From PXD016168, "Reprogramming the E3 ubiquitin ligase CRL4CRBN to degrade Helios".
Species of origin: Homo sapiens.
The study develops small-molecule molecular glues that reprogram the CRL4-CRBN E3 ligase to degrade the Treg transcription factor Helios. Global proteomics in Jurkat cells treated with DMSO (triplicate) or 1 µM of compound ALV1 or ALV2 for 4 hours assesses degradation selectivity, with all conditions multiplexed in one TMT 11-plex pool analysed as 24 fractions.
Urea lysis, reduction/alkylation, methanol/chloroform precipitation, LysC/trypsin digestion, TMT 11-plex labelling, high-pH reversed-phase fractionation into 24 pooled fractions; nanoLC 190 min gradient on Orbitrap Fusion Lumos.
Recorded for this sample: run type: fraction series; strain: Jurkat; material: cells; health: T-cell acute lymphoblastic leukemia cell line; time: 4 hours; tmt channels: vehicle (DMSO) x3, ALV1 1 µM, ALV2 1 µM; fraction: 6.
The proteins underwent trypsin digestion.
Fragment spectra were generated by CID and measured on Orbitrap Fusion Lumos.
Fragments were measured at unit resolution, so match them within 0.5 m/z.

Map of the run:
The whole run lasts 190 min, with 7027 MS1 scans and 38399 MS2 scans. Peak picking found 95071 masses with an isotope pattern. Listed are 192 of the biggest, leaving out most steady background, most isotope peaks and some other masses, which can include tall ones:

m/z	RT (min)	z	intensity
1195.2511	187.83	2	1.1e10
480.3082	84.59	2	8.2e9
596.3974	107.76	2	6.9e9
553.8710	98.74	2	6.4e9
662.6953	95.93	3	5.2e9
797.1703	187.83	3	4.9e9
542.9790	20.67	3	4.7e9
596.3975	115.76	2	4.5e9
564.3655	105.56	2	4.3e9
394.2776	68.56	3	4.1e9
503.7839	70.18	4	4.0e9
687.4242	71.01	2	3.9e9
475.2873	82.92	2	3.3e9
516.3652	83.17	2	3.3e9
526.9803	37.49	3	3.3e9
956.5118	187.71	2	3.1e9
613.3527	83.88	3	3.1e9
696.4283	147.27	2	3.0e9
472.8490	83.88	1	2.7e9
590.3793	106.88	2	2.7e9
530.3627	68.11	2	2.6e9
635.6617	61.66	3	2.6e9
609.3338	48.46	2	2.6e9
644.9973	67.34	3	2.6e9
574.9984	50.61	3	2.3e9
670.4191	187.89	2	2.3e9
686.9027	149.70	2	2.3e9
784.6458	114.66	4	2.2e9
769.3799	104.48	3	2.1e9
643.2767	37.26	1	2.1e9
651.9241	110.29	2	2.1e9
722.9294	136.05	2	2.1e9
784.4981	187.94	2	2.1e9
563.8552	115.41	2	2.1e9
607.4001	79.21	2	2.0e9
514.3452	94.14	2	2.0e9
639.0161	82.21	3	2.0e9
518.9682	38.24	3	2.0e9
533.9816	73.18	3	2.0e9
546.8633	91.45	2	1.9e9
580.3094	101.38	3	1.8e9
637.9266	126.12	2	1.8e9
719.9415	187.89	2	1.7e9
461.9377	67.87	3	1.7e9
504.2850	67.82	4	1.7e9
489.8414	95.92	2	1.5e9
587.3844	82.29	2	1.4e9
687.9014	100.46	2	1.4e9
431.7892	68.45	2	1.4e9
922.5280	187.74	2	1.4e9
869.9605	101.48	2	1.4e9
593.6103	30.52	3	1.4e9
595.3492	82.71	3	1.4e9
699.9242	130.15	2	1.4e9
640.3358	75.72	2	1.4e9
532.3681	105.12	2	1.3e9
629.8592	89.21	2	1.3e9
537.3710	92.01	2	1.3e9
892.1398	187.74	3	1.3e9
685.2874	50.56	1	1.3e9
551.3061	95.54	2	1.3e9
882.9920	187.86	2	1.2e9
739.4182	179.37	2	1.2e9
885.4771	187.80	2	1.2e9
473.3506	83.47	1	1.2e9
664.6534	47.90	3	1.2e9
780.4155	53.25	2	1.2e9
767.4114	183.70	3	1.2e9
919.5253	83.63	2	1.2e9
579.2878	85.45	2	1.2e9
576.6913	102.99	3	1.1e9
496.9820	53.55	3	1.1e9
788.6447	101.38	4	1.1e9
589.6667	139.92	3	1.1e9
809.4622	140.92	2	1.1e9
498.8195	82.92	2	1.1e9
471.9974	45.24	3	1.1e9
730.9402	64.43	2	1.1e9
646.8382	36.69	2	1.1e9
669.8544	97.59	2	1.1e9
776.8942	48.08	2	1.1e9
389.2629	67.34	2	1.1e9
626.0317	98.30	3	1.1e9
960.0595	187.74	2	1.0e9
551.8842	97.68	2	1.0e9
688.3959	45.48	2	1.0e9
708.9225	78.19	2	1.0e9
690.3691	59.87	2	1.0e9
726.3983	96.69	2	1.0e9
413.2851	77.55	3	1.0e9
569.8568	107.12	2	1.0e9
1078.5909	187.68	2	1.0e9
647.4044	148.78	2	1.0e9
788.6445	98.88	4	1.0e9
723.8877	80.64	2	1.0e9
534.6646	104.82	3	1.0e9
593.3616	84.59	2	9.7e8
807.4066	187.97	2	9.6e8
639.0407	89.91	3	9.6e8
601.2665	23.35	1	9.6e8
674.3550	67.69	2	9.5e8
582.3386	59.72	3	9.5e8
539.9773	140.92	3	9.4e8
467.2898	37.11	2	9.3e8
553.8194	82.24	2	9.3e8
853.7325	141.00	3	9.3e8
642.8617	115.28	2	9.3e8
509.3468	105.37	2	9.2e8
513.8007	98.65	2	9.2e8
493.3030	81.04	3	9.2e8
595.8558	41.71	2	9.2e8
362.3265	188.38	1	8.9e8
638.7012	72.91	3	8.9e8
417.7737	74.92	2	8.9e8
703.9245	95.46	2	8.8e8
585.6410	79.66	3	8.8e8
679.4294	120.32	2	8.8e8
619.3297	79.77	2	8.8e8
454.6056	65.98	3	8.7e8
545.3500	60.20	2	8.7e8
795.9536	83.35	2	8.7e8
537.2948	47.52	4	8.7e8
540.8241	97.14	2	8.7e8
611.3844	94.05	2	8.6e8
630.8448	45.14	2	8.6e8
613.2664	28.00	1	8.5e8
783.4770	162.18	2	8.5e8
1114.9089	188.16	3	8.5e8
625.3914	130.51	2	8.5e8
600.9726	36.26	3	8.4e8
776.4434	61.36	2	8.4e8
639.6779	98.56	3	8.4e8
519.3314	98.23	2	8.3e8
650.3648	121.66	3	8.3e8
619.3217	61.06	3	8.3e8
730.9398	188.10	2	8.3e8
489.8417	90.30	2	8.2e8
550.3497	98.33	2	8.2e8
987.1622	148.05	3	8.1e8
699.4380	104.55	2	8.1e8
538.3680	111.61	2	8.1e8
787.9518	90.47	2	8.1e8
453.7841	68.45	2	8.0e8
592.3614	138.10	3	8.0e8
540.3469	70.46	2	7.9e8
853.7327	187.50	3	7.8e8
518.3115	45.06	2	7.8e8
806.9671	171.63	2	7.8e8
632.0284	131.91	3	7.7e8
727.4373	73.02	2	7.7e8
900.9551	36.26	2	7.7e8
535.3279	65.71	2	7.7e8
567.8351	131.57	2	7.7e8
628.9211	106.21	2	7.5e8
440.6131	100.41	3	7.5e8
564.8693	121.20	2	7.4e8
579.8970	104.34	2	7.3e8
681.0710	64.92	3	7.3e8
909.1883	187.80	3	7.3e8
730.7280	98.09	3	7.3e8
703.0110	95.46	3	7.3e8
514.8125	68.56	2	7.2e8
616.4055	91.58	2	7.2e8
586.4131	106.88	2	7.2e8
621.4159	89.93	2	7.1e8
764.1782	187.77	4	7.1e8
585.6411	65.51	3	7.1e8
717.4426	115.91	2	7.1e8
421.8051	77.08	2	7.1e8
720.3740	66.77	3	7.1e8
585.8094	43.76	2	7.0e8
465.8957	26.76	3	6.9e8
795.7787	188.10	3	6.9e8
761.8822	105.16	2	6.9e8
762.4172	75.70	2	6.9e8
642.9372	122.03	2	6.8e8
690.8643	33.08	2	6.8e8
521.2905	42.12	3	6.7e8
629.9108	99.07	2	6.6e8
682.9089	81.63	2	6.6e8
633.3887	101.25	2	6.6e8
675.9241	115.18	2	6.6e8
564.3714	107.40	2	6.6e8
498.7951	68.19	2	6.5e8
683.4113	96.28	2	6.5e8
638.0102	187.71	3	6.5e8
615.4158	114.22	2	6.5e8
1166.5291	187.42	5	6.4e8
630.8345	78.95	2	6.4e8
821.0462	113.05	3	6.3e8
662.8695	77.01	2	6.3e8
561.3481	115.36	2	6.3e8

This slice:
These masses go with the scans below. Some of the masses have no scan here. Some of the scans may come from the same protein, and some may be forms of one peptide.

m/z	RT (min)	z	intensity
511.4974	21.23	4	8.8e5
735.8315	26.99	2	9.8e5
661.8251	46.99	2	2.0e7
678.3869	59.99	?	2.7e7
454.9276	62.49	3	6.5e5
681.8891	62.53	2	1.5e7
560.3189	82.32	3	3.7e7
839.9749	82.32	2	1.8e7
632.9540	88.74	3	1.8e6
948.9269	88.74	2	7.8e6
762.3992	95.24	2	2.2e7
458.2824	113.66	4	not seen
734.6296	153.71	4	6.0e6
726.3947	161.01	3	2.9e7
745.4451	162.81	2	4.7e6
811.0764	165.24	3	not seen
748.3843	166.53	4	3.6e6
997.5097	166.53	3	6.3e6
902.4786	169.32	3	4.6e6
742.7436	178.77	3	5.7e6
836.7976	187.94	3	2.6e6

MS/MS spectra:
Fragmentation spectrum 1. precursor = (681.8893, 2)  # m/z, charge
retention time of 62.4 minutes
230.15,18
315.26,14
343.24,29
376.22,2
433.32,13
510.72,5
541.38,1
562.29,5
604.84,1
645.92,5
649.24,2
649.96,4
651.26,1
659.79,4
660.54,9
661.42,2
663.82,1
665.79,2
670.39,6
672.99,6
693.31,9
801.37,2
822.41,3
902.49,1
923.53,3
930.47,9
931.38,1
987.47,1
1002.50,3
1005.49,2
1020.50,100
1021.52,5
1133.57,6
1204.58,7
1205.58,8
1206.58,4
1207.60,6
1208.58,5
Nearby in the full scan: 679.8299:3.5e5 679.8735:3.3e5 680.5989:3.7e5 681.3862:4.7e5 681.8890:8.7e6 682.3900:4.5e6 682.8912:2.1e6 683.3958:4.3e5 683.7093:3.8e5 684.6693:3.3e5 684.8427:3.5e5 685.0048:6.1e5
Annotation: {"y7": 1020.50, "b1": 343.24, "a1": 315.26, "y2": 433.32, "y4": 693.31, "b6": 930.47, "b4": 670.39, "precursor-H2O^2": 672.99, "y7+i": 1021.52, "y3": 562.29, "y7^2": 510.72, "y5": 822.41, "y7-H2O": 1002.50, "y6": 923.53, "y1": 376.22, "b5": 801.37, "b3": 541.38, "b7": 987.47, "b6+i": 931.38}
Rank 1: [TMT6plex]-LPTEMEGK[TMT6plex]
Conf.: very high, 99%
Source protein: Probable tRNA(His) guanylyltransferase (THG1L, Q9NWX6)

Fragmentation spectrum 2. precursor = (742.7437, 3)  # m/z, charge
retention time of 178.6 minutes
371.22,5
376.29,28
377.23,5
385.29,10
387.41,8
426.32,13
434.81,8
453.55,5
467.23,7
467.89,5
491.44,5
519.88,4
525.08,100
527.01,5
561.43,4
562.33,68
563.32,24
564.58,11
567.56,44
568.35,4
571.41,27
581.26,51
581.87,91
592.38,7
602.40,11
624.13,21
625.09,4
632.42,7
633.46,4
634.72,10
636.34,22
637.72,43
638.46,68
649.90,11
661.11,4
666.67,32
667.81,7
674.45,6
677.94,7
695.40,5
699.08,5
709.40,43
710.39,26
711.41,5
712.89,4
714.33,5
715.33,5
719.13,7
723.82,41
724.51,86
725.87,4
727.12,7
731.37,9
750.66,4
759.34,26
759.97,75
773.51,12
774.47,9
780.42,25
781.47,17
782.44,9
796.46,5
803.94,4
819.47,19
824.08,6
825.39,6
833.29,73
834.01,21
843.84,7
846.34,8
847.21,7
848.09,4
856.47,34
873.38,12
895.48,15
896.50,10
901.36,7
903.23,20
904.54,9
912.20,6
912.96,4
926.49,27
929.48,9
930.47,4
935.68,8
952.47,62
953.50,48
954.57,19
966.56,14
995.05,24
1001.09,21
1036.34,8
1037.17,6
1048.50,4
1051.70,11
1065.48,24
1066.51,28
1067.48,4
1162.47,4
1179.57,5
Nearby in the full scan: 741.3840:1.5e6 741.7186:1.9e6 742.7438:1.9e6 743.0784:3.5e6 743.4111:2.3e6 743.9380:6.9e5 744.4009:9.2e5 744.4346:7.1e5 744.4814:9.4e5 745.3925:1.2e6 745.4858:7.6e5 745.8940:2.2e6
Annotation: {"b7^2": 525.08, "b13^2": 833.29, "y2": 562.33, "y6": 952.47, "b8^2": 581.26, "y6+i": 953.50, "b9^2": 637.72, "y3": 709.40, "b11^2": 723.82, "b10^2": 666.67, "y1": 376.29, "b12^2": 759.34, "y3+i": 710.39, "y4": 780.42, "y2+i": 563.32, "y7": 1065.48, "b4": 636.34, "y5": 895.48, "b2": 426.32, "b5": 773.51, "y5+i": 896.50, "b5^2": 387.41, "y1+i": 377.23, "b7": 1048.50}
Rank 1: [TMT6plex]-PVPLHC[Carbamidomethyl]DIIGDAFWK[TMT6plex]
Conf.: very high, 99%
Source protein: Probable tRNA(His) guanylyltransferase (THG1L, Q9NWX6)

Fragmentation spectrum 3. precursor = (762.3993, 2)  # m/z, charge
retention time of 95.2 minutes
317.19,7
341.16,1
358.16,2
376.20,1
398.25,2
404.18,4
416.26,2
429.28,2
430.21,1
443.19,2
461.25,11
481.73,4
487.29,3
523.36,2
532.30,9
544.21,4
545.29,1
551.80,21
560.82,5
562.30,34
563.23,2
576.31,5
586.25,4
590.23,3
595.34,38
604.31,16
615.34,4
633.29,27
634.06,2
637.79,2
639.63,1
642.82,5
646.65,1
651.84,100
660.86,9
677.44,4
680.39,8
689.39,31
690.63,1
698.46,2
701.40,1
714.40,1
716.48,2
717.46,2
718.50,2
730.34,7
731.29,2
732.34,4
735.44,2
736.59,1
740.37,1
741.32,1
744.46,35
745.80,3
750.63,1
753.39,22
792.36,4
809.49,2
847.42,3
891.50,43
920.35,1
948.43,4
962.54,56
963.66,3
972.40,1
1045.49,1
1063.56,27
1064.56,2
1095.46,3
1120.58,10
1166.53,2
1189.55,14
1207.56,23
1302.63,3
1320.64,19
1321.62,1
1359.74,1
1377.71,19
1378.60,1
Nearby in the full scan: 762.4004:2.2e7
Annotation: {"b7": 962.54, "b6": 891.50, "y6": 562.30, "b8": 1063.56, "y7": 633.29, "b10": 1207.56, "precursor-H2O^2": 753.39, "b11": 1320.64, "b12": 1377.71, "b10-H2O": 1189.55, "y5": 461.25, "b9": 1120.58, "y3": 317.19, "b3": 576.31, "b5": 792.36, "b4": 677.44, "y10": 948.43, "y8": 732.34, "y4": 404.18, "y6-H2O": 544.21, "y7-H2O": 615.34, "y11": 1095.46, "b7+i": 963.66, "b11-H2O": 1302.63, "y9": 847.42, "b2": 429.28, "y12": 1166.53, "b8+i": 1064.56, "y6+i": 563.23, "b12+i": 1378.60, "b11+i": 1321.62}
Rank 1: [TMT6plex]-QAFTDVATGSLGQ
Conf.: very high, 99%
Source protein: Transketolase (TKT, P29401)

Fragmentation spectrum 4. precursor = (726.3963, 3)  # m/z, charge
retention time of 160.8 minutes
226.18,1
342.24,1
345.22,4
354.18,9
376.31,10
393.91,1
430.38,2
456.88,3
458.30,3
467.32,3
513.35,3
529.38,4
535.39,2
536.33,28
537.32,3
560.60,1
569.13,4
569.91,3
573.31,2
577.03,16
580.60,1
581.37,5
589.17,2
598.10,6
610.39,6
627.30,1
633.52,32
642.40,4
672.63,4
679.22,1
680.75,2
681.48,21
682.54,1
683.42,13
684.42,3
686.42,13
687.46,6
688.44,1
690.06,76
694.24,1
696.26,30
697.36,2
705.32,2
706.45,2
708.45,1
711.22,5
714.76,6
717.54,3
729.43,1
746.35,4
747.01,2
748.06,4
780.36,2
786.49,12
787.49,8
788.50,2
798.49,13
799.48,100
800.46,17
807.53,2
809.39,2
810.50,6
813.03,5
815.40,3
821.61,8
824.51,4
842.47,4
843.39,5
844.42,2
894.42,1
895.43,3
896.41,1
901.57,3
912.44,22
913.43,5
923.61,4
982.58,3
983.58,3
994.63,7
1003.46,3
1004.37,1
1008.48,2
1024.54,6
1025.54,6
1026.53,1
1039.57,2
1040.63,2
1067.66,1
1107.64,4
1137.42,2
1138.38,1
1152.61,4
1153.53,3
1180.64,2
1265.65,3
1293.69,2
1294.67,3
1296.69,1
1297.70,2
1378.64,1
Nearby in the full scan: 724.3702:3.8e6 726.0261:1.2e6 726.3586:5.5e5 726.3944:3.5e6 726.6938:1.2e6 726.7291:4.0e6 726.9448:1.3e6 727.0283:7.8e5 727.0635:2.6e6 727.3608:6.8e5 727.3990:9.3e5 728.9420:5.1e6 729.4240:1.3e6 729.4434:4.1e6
Annotation: {"b5": 799.48, "y9^2": 690.06, "b9^2": 633.52, "y2": 536.33, "y5": 912.44, "b10-H2O^2 or y9-NH3^2": 681.48, "b5+i": 800.46, "b8^2": 577.03, "y4": 798.49, "y3": 683.42, "b4": 686.42, "y1": 376.31, "b12^2": 821.61, "y6": 1025.54, "b4+i": 687.46, "b7": 1024.54, "y5+i": 913.43, "y10^2": 746.35, "b11^2": 748.06, "b8": 1152.61, "y5-NH3": 895.43, "b9": 1265.65, "y3+i": 684.42, "y2+i": 537.32, "y5^2": 456.88, "b3": 573.31, "y6+i": 1026.53, "y5-NH3+i": 896.41}
Rank 1: [TMT6plex]-EDVLLPQQLNDFC[Carbamidomethyl]K[TMT6plex]
Conf.: very high, 99%
Source protein: Secretion-regulating guanine nucleotide exchange factor (SERGEF, Q9UGK8)

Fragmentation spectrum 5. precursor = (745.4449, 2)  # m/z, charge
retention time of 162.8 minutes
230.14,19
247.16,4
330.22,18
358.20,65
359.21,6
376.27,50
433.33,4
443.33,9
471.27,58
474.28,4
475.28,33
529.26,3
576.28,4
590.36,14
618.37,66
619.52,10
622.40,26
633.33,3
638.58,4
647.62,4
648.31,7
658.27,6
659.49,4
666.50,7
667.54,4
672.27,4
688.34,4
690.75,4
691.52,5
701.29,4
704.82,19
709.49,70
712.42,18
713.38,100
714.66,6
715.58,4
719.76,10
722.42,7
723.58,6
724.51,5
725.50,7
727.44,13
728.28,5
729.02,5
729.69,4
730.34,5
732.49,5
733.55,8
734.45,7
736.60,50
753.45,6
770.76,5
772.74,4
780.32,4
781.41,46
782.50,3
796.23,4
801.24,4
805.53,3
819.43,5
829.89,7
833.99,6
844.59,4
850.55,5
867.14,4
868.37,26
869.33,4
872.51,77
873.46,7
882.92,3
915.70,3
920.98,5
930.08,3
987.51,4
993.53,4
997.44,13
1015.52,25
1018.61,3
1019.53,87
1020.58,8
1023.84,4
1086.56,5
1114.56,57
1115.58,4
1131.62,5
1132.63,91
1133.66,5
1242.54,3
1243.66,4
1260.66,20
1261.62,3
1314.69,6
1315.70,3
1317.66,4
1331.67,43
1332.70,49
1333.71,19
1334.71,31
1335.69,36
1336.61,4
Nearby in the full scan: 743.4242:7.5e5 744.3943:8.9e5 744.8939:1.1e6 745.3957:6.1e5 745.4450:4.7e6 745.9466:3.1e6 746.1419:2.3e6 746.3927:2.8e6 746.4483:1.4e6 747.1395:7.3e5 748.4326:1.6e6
Annotation: {"y7": 1132.63, "y6": 1019.53, "y5": 872.51, "y4": 709.49, "b3": 618.37, "b1": 358.20, "b2": 471.27, "b7": 1114.56, "precursor-H2O^2": 736.60, "y1": 376.27, "b4": 781.41, "y2": 475.28, "b5": 868.37, "y3": 622.40, "b6": 1015.52, "a1": 330.22, "a3": 590.36, "b6-H2O": 997.44, "b3+i": 619.52, "a2": 443.33, "y6+i": 1020.58, "y5+i": 873.46, "a4": 753.45, "a7": 1086.56, "y7+i": 1133.66, "b5+i": 869.33, "a6": 987.51, "b4+i": 782.50}
Rank 1: [TMT6plex]-QLFYSFVK[TMT6plex]
Conf.: very high, 99%
Source protein: N-acetylneuraminate (7)9-O-acetyltransferase (CASD1, Q96PB1)

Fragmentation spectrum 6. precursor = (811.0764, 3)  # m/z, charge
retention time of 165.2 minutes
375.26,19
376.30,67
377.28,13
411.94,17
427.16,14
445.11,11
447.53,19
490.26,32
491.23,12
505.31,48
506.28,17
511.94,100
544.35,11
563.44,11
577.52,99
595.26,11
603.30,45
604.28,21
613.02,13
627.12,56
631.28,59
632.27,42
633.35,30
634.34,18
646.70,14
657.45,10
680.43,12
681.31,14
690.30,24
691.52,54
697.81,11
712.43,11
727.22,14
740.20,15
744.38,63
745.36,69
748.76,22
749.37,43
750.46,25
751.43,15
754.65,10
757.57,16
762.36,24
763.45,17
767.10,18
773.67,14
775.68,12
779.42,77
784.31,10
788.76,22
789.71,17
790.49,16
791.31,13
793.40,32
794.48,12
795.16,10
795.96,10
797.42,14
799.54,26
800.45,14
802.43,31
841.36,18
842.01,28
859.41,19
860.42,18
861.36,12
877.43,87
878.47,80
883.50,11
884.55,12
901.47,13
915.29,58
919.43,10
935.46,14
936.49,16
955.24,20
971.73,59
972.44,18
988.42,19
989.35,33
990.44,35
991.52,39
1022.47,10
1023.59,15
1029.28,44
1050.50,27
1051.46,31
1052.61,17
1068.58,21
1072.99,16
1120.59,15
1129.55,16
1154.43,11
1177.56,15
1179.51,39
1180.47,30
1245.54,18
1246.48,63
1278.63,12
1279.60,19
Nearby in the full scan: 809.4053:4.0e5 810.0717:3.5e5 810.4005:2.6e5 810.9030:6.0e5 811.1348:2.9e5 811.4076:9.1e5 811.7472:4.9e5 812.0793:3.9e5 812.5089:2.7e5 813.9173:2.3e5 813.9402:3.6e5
Annotation: {"b7^2": 511.94, "b8^2": 577.52, "b15^2": 971.73, "b14^2": 915.29, "b9^2": 627.12, "b10^2": 691.52, "y5": 603.30, "b16^2": 1029.28, "y10": 1179.51, "y4": 490.26, "y10+i": 1180.47, "y9": 1050.50, "b11^2": 748.76, "y5+i": 604.28, "y3": 375.26, "b13^2": 841.36, "y8": 935.46, "y4+i": 491.23, "y11": 1278.63, "b3": 595.26, "b7": 1022.47}
Rank 1: [TMT6plex]-LHDIN[Deamidated]AQMVEDQGFLDSLR
Conf.: moderate, 75%
Not ruled out: [TMT6plex]-LHDINAQ[Deamidated]MVEDQGFLDSLR [very low, 15%]
The doubt is over which residue is modified.
Source protein: AP-2 complex subunit beta (AP2B1, P63010)

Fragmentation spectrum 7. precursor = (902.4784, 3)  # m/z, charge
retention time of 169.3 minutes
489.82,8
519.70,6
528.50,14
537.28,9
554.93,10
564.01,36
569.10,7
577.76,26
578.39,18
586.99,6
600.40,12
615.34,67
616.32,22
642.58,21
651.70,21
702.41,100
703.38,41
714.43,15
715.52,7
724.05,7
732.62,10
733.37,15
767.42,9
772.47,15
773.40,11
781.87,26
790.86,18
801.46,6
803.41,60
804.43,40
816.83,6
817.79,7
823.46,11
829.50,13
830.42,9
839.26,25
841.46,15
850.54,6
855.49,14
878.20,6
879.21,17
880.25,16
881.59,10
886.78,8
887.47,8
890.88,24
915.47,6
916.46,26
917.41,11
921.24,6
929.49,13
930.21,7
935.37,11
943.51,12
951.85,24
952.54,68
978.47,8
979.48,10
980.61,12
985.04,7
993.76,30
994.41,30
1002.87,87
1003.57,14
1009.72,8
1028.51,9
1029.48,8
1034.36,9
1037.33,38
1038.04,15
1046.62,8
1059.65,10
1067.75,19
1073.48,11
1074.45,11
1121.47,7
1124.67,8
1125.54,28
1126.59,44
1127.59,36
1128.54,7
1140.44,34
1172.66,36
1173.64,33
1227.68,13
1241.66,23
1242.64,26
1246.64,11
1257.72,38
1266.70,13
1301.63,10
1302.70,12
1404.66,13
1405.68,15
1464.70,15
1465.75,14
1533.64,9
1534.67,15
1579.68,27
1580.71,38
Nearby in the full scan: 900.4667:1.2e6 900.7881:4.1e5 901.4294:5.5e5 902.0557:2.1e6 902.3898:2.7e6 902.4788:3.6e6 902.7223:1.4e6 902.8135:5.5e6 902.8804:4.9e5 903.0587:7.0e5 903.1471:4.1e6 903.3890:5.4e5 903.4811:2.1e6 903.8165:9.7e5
Annotation: {"y6": 702.41, "b17^2": 1002.87, "y5": 615.34, "y7": 803.41, "y10": 1126.59, "y6+i": 703.38, "y7+i": 804.43, "b10": 1172.66, "y10+i": 1127.59, "y10^2": 564.01, "b10+i": 1173.64, "b13": 1579.68, "y8": 916.46, "y11": 1241.66, "y5+i": 616.32, "b13^2": 790.86, "b5": 714.43, "b12^2": 733.37, "b12": 1464.70, "b12+i": 1465.75, "y12": 1404.66, "b4": 600.40, "y8+i": 917.41, "b9": 1073.48, "b11": 1301.63, "y13^2": 767.42, "b12-H2O^2": 724.05, "b5+i": 715.52, "b7": 915.47, "b10^2": 586.99, "y14^2": 816.83, "b6": 801.46}
Rank 1: [TMT6plex]-VSLANSNGTVEYDPLLTSPETLR
Conf.: very high, 99%
Source protein: Copper-transporting ATPase 1 (ATP7A, Q04656)

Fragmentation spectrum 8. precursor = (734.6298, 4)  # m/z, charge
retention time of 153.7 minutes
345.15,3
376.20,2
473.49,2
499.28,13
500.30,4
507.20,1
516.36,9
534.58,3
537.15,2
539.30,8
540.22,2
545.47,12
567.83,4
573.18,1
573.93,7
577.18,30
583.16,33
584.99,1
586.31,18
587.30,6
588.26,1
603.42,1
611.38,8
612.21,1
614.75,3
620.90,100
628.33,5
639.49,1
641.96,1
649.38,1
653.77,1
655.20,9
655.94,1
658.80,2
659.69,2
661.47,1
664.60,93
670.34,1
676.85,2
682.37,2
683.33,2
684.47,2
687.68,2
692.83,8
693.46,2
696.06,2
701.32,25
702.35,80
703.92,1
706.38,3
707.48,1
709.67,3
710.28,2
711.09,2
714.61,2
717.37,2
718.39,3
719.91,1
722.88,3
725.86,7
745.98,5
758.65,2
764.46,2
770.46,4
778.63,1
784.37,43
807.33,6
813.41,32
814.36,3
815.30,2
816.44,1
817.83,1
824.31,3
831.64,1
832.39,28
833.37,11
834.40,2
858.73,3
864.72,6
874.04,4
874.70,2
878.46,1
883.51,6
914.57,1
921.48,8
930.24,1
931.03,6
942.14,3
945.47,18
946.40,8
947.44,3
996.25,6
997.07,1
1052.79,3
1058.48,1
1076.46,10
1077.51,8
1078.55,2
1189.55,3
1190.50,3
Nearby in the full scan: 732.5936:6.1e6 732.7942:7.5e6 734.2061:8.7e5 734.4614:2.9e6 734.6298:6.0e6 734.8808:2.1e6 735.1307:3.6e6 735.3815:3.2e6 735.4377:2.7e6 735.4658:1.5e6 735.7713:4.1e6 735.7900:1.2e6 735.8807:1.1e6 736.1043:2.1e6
Annotation: {"b15^3": 620.90, "b16^3": 664.60, "b17^3": 702.35, "b19^3": 784.37, "b14^3": 583.16, "y21^3 or b20^3": 813.41, "y7": 832.39, "y6": 701.32, "y8": 945.47, "y5": 586.31, "y4 or b3": 499.28, "b13^3": 545.47, "y7+i": 833.37, "y9": 1076.46, "b12^3": 516.36, "y9+i": 1077.51, "y8+i": 946.40, "y5+i": 587.30, "b4": 628.33, "b14^2": 874.04, "b1": 345.15, "y10": 1189.55, "y10+i": 1190.50}
Rank 1: [TMT6plex]-DPGEARPDITHQSLLMLMDSPLNR
Conf.: very high, 99%
Source protein: Ribosomal RNA small subunit methyltransferase NEP1 (EMG1, Q92979)

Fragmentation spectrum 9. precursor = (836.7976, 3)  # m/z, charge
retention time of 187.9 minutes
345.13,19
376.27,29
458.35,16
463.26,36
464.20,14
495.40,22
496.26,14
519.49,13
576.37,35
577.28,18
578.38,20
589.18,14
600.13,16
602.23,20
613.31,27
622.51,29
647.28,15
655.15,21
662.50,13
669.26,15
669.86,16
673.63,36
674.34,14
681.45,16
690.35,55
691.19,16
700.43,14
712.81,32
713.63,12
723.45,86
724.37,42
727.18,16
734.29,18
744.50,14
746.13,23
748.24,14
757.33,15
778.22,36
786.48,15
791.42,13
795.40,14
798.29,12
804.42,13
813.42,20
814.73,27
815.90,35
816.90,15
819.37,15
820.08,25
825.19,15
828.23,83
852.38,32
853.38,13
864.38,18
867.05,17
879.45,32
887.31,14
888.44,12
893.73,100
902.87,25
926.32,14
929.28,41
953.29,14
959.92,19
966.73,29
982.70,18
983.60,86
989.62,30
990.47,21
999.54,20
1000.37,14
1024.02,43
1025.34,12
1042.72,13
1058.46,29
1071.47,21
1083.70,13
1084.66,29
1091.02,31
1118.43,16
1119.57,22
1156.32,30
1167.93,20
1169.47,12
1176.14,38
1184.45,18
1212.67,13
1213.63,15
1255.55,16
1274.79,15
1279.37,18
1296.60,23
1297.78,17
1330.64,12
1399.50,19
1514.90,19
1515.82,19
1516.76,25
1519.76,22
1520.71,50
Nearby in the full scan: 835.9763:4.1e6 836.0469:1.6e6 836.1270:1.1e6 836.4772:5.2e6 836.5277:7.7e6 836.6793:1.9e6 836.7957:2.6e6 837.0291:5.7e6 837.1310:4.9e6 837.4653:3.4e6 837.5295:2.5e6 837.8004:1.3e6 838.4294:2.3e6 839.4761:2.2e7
Annotation: {"b14^2": 893.73, "y4": 723.45, "b16^2": 1024.02, "y4+i": 724.37, "b7": 929.28, "y2": 463.26, "y3": 576.37, "y5": 852.38, "y17^2": 1091.02, "y6": 989.62, "y1": 376.27, "b10^2": 622.51, "b12": 1519.76, "y6^2": 495.40, "y6+i": 990.47, "y3+i": 577.28, "y7": 1118.43, "y2+i": 464.20, "b8": 1042.72, "y5+i": 853.38}
Rank 1: [TMT6plex]-VGLTSEILNSFEHEFLSK[TMT6plex]
Conf.: very high, 99%
Source protein: DNA polymerase alpha subunit B (POLA2, Q14181)

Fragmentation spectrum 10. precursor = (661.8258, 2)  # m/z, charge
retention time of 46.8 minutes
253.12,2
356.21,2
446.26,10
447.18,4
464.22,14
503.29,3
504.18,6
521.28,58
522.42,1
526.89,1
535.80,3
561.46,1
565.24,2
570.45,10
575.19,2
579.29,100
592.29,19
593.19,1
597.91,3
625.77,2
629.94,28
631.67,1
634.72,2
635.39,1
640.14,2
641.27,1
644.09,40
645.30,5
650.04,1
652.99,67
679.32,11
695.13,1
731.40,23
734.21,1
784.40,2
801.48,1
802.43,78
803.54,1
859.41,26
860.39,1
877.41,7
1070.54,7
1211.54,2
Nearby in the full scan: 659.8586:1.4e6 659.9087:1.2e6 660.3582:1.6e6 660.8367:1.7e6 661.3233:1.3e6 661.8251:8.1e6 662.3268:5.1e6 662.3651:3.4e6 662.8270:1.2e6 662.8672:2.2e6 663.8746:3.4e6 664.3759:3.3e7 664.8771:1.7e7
Annotation: {"b6": 802.43, "precursor-H2O^2": 652.99, "y5": 521.28, "b7": 859.41, "b5": 731.40, "y6": 592.29, "y4": 464.22, "y7": 679.32, "b2": 446.26, "b9": 1070.54, "y9": 877.41, "y5-NH3": 504.18, "y5-H2O": 503.29, "y2": 253.12, "b6-H2O": 784.40, "y6-NH3": 575.19, "b6+i": 803.54, "y6+i": 593.19, "y5+i": 522.42}
Rank 1: [TMT6plex]-DTPTSAGPNSF
Conf.: very high, 99%
Source protein: PEST proteolytic signal-containing nuclear protein (PCNP, Q8WW12)

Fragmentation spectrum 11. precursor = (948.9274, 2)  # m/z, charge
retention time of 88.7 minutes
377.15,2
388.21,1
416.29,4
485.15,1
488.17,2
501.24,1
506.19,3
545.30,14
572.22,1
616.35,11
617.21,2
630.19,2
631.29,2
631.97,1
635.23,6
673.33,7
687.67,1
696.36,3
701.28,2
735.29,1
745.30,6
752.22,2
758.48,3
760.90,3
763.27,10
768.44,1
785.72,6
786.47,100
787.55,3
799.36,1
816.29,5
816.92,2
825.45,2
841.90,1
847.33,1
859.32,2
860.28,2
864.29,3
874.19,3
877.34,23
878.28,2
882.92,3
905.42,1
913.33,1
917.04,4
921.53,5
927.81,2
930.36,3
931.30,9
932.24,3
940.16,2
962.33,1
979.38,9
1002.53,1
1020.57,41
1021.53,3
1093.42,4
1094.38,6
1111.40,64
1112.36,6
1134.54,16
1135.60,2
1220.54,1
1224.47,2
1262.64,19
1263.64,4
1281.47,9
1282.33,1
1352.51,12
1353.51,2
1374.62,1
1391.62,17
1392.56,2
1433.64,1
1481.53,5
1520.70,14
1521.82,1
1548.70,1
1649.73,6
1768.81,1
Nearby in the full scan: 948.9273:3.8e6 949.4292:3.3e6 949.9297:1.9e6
Annotation: {"b5": 786.47, "y9": 1111.40, "b7": 1020.57, "y7": 877.34, "b9": 1262.64, "b10": 1391.62, "b8": 1134.54, "b11": 1520.70, "b2": 545.30, "y12": 1352.51, "b3": 616.35, "y6": 763.27, "y8-NH3": 931.30, "y11": 1281.47, "b4": 673.33, "y9+i": 1112.36, "y9-NH3": 1094.38, "y6-H2O": 745.30, "y5": 635.23, "b12": 1649.73, "a6": 921.53, "y13": 1481.53, "y9-H2O": 1093.42, "b1": 416.29, "y4": 506.19, "a5": 758.48, "b7+i": 1021.53, "b5+i": 787.55, "y8-H2O": 930.36, "y8-NH3+i": 932.24, "y3": 377.15, "b8+i": 1135.60, "y7-NH3": 860.28, "b10+i": 1392.56, "y4-H2O": 488.17, "y7-H2O": 859.32, "y10": 1224.47, "y7+i": 878.28, "y12+i": 1353.51, "b5-H2O": 768.44, "b11+i": 1521.82, "b7-H2O": 1002.53, "y11+i": 1282.33}
Rank 1: [TMT6plex]-WEAGIYANQEEEDN
Conf.: very high, 99%
Source protein: PALM2-AKAP2 fusion protein (PALM2AKAP2, Q9Y2D5)

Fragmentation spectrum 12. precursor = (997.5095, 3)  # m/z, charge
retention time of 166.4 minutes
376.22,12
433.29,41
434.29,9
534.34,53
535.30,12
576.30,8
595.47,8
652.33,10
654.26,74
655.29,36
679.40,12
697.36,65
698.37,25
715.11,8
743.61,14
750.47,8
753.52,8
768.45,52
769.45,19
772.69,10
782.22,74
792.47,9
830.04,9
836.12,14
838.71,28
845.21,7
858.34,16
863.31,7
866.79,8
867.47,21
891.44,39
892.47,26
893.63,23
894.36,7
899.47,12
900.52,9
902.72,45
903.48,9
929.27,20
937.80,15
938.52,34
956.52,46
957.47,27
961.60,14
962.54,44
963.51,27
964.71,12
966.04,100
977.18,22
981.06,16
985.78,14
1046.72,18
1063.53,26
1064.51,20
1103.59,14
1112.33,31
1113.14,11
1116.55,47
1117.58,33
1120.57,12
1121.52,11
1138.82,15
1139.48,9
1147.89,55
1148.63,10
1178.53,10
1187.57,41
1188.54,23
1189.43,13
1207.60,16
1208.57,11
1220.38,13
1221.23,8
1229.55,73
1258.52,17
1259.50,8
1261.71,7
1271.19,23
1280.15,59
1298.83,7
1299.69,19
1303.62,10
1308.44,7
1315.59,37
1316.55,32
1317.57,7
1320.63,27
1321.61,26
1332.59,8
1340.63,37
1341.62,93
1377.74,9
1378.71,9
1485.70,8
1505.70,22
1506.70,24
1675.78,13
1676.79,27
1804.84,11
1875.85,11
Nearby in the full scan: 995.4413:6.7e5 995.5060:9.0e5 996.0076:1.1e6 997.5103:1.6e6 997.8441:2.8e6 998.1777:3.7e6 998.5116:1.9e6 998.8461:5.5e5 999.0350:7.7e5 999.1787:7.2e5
Compared with scan 3, the neutral mass is about 1466.72 Da heavier. Recurring here: scan 3's b5, b6, b7, b8, b9, b10, b11 and b12.
Annotation: {"b14^2": 782.22, "b23^2": 1229.55, "y4": 697.36, "b22^2": 1147.89, "y3": 534.34, "y5": 768.45, "y8": 1116.55, "y7": 956.52, "b17^2": 902.72, "b7": 962.54, "y9": 1187.57, "y2": 433.29, "b6": 891.44, "y11": 1315.59, "y8+i": 1117.58, "y11+i": 1316.55, "b21^2": 1112.33, "b15^2": 838.71, "b7+i": 963.51, "b11": 1320.63, "y7+i": 957.47, "b11+i": 1321.61, "b8": 1063.53, "y4+i": 698.37, "b13+i": 1506.70, "y9+i": 1188.54, "b13": 1505.70, "b8+i": 1064.51, "y5+i": 769.45, "b20^2": 1046.72, "y10": 1258.52, "b10": 1207.60, "y15^2": 836.12, "y13^2": 743.61, "b15": 1675.78, "b9": 1120.57, "y6": 899.47, "y3+i": 535.30, "y4-H2O": 679.40, "y1": 376.22, "b9+i": 1121.52, "b10+i": 1208.57, "b11-NH3": 1303.62, "y22-H2O^2": 1148.63, "b5": 792.47, "b12": 1377.74, "y6+i": 900.52, "y2+i": 434.29, "b12+i": 1378.71, "b3": 576.30, "y10+i": 1259.50, "y13": 1485.70, "b13^2": 753.52, "y12^2": 715.11, "b16^2": 866.79, "y5-H2O": 750.47}
Rank 1: [TMT6plex]-QAFTDVATGSLGQGLGAAC[Carbamidomethyl]GMAYTGK[TMT6plex]
Conf.: very high, 99%
Source protein: Transketolase (TKT, P29401)

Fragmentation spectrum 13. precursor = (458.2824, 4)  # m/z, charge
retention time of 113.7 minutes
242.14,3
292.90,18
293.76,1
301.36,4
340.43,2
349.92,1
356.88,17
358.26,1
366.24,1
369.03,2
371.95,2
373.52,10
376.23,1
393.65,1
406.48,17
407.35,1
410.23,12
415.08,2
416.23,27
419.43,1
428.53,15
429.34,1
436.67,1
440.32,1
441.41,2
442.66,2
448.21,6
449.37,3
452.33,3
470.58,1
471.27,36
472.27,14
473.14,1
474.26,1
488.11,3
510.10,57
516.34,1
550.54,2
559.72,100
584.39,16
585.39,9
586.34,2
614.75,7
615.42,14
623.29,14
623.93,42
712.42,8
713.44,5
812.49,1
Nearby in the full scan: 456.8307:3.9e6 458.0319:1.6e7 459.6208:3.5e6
Annotation: {"y7^2": 559.72, "y6^2": 510.10, "b3": 471.27, "y8^3": 416.23, "b4^2": 292.90, "b6^2": 406.48, "b5^2": 356.88, "b4": 584.39, "y5^2": 428.53, "y8^2": 623.29, "b3+i": 472.27, "y7^3": 373.52, "b5": 712.42, "b5+i": 713.44, "b1": 301.36, "b7^2": 488.11, "y4^2": 371.95}
Rank 1: [TMT6plex]-AGLLQVYIHTQK[TMT6plex] as its M+1 isotope
Conf.: very high, 99%
Source protein: Ribosomal RNA small subunit methyltransferase NEP1 (EMG1, Q92979)

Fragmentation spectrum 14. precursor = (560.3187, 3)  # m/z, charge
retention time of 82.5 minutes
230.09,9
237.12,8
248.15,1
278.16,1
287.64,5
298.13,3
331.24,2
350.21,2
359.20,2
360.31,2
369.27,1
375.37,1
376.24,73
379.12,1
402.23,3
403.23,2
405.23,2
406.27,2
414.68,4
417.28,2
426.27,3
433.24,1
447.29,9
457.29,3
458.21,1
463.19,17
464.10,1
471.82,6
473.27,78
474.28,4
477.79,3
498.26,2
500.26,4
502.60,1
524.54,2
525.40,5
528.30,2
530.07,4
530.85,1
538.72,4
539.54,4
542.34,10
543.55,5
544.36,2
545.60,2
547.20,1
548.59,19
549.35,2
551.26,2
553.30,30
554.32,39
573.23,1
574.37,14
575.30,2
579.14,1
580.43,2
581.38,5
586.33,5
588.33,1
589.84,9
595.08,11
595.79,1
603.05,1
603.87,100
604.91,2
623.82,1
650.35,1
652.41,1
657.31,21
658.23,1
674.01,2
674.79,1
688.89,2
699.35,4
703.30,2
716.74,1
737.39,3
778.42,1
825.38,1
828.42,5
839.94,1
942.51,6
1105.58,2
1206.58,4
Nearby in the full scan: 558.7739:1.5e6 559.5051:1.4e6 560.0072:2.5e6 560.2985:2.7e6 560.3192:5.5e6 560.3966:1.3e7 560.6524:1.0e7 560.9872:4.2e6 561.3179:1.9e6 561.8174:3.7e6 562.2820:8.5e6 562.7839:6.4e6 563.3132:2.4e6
Annotation: {"b8^2": 603.87, "y2": 473.27, "y1": 376.24, "precursor-H2O^3": 554.32, "b7^2": 553.30, "b6-H2O^2 or b6-NH3^2": 463.19, "y3": 574.37, "b8-H2O^2": 595.08, "b2^2": 230.09, "y2^2": 237.12, "b6": 942.51, "b6^2": 471.82, "b5": 828.42, "b3": 586.33, "y3^2": 287.64, "b4": 699.35, "y2+i": 474.28, "b8": 1206.58, "b5^2": 414.68, "y4": 737.39, "y5^2": 426.27, "y5-H2O^2": 417.28, "b7": 1105.58, "y3+i": 575.30}
Rank 1: [TMT6plex]-DIQLENYTPK[TMT6plex]
Conf.: very high, 99%
Source protein: UL16-binding protein 2 (ULBP2, Q9BZM5) (or a close relative)

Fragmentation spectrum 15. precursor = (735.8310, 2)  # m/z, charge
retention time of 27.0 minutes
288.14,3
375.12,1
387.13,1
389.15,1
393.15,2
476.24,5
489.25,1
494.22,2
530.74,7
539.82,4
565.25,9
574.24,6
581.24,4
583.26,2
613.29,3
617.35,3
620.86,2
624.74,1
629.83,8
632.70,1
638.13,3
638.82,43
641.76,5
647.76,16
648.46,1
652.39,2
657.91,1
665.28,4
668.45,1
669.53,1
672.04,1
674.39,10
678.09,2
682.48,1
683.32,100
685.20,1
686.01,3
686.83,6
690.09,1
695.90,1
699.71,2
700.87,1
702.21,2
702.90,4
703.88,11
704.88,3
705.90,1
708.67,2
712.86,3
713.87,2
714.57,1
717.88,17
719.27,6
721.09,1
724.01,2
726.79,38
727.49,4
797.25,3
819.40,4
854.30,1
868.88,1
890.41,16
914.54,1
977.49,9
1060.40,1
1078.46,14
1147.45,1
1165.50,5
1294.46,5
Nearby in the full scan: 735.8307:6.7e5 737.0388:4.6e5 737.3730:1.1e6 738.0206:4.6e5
Annotation: {"precursor-H2O^2": 726.79, "b6": 890.41, "b8": 1078.46, "b7": 977.49, "b10": 1294.46, "y5-H2O": 476.24, "b9": 1165.50, "b5": 819.40, "y6": 581.24, "y3-H2O": 288.14, "b3": 617.35, "y5": 494.22, "y4": 393.15}
Rank 1: [TMT6plex]-SWNSDASTSEAS
Conf.: very high, 99%
Source protein: FAS-associated death domain protein (FADD, Q13158)

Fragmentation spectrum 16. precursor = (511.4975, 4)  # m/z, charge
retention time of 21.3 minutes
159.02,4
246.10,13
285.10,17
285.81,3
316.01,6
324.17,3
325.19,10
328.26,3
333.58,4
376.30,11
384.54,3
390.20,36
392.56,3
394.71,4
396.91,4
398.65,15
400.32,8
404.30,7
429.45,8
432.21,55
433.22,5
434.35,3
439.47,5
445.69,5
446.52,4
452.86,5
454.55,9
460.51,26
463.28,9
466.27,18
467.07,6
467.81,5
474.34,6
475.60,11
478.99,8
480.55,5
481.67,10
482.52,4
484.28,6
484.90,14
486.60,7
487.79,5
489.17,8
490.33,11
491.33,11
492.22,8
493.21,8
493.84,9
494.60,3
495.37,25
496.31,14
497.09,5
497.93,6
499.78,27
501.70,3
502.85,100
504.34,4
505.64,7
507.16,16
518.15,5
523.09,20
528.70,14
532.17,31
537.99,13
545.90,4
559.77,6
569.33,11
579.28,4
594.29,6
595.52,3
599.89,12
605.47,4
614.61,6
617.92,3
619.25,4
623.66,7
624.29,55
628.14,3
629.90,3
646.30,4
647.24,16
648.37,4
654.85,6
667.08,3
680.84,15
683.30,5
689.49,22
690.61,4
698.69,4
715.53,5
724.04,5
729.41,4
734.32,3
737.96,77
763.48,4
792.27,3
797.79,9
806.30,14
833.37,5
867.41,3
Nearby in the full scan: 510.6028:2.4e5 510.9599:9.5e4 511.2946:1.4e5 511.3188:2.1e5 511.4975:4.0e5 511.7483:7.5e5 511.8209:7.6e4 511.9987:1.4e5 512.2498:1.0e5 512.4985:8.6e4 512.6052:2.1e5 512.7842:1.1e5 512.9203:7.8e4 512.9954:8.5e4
Annotation: {"b10^2": 737.96, "y3": 432.21, "b8^2": 624.29, "b1": 390.20, "b6^2": 495.37, "y4^2": 285.10, "precursor-H2O^4": 507.16, "b3": 647.24, "b9^2": 680.84, "b11^2": 806.30, "y2": 246.10, "a2": 490.33, "y4": 569.33, "y7^2": 463.28, "y5": 683.30, "b5": 833.37, "b2": 518.15, "y3+i": 433.22, "imm W": 159.02, "b3+i": 648.37, "a3": 619.25}
Rank 1: [TMT6plex]-C[Carbamidomethyl]QEADREELNHWAR
Conf.: very high, 99%
Source protein: Protein CBFA2T3 (CBFA2T3, O75081)

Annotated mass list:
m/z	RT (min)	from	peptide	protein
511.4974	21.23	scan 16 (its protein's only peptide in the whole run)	[TMT6plex]-C[Carbamidomethyl]QEADREELNHWAR	CBFA2T3 (rests on one peptide)
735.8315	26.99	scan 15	[TMT6plex]-SWNSDASTSEAS	FADD
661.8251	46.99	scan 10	[TMT6plex]-DTPTSAGPNSF	PCNP
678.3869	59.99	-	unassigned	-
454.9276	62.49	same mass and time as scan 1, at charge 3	[TMT6plex]-LPTEMEGK[TMT6plex]	THG1L
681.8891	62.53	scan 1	[TMT6plex]-LPTEMEGK[TMT6plex]	THG1L
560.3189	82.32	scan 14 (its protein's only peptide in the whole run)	[TMT6plex]-DIQLENYTPK[TMT6plex]	ULBP2 (or a close relative) (rests on one peptide)
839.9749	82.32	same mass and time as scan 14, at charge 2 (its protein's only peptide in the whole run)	[TMT6plex]-DIQLENYTPK[TMT6plex]	ULBP2 (or a close relative) (rests on one peptide)
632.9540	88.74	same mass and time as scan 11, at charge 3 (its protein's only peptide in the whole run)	[TMT6plex]-WEAGIYANQEEEDN	PALM2AKAP2 (rests on one peptide)
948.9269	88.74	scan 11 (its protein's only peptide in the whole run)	[TMT6plex]-WEAGIYANQEEEDN	PALM2AKAP2 (rests on one peptide)
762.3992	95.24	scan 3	[TMT6plex]-QAFTDVATGSLGQ	TKT
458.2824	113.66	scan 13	[TMT6plex]-AGLLQVYIHTQK[TMT6plex] as its M+1 isotope	EMG1
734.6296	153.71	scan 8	[TMT6plex]-DPGEARPDITHQSLLMLMDSPLNR	EMG1
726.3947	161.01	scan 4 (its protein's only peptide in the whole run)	[TMT6plex]-EDVLLPQQLNDFC[Carbamidomethyl]K[TMT6plex]	SERGEF (rests on one peptide)
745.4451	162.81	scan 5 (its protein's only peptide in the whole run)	[TMT6plex]-QLFYSFVK[TMT6plex]	CASD1 (rests on one peptide)
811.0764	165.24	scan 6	[TMT6plex]-LHDIN[Deamidated]AQMVEDQGFLDSLR (site uncertain)	AP2B1
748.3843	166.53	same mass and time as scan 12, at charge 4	[TMT6plex]-QAFTDVATGSLGQGLGAAC[Carbamidomethyl]GMAYTGK[TMT6plex]	TKT
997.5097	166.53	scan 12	[TMT6plex]-QAFTDVATGSLGQGLGAAC[Carbamidomethyl]GMAYTGK[TMT6plex]	TKT
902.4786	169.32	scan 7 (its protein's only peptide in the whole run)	[TMT6plex]-VSLANSNGTVEYDPLLTSPETLR	ATP7A (rests on one peptide)
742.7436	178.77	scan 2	[TMT6plex]-PVPLHC[Carbamidomethyl]DIIGDAFWK[TMT6plex]	THG1L
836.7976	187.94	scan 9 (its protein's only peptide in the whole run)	[TMT6plex]-VGLTSEILNSFEHEFLSK[TMT6plex]	POLA2 (rests on one peptide)

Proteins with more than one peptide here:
- Scans 1 and 2: 2 peptides of Probable tRNA(His) guanylyltransferase (THG1L, Q9NWX6). These scans cover residues 256-263 and 274-288 of its 298 residues.
- Scans 3 and 12: 2 peptides of Transketolase (TKT, P29401). These scans cover residues 115-140 of its 623 residues.
- Scans 8 and 13: 2 peptides of Ribosomal RNA small subunit methyltransferase NEP1 (EMG1, Q92979). These scans cover residues 79-114 of its 244 residues.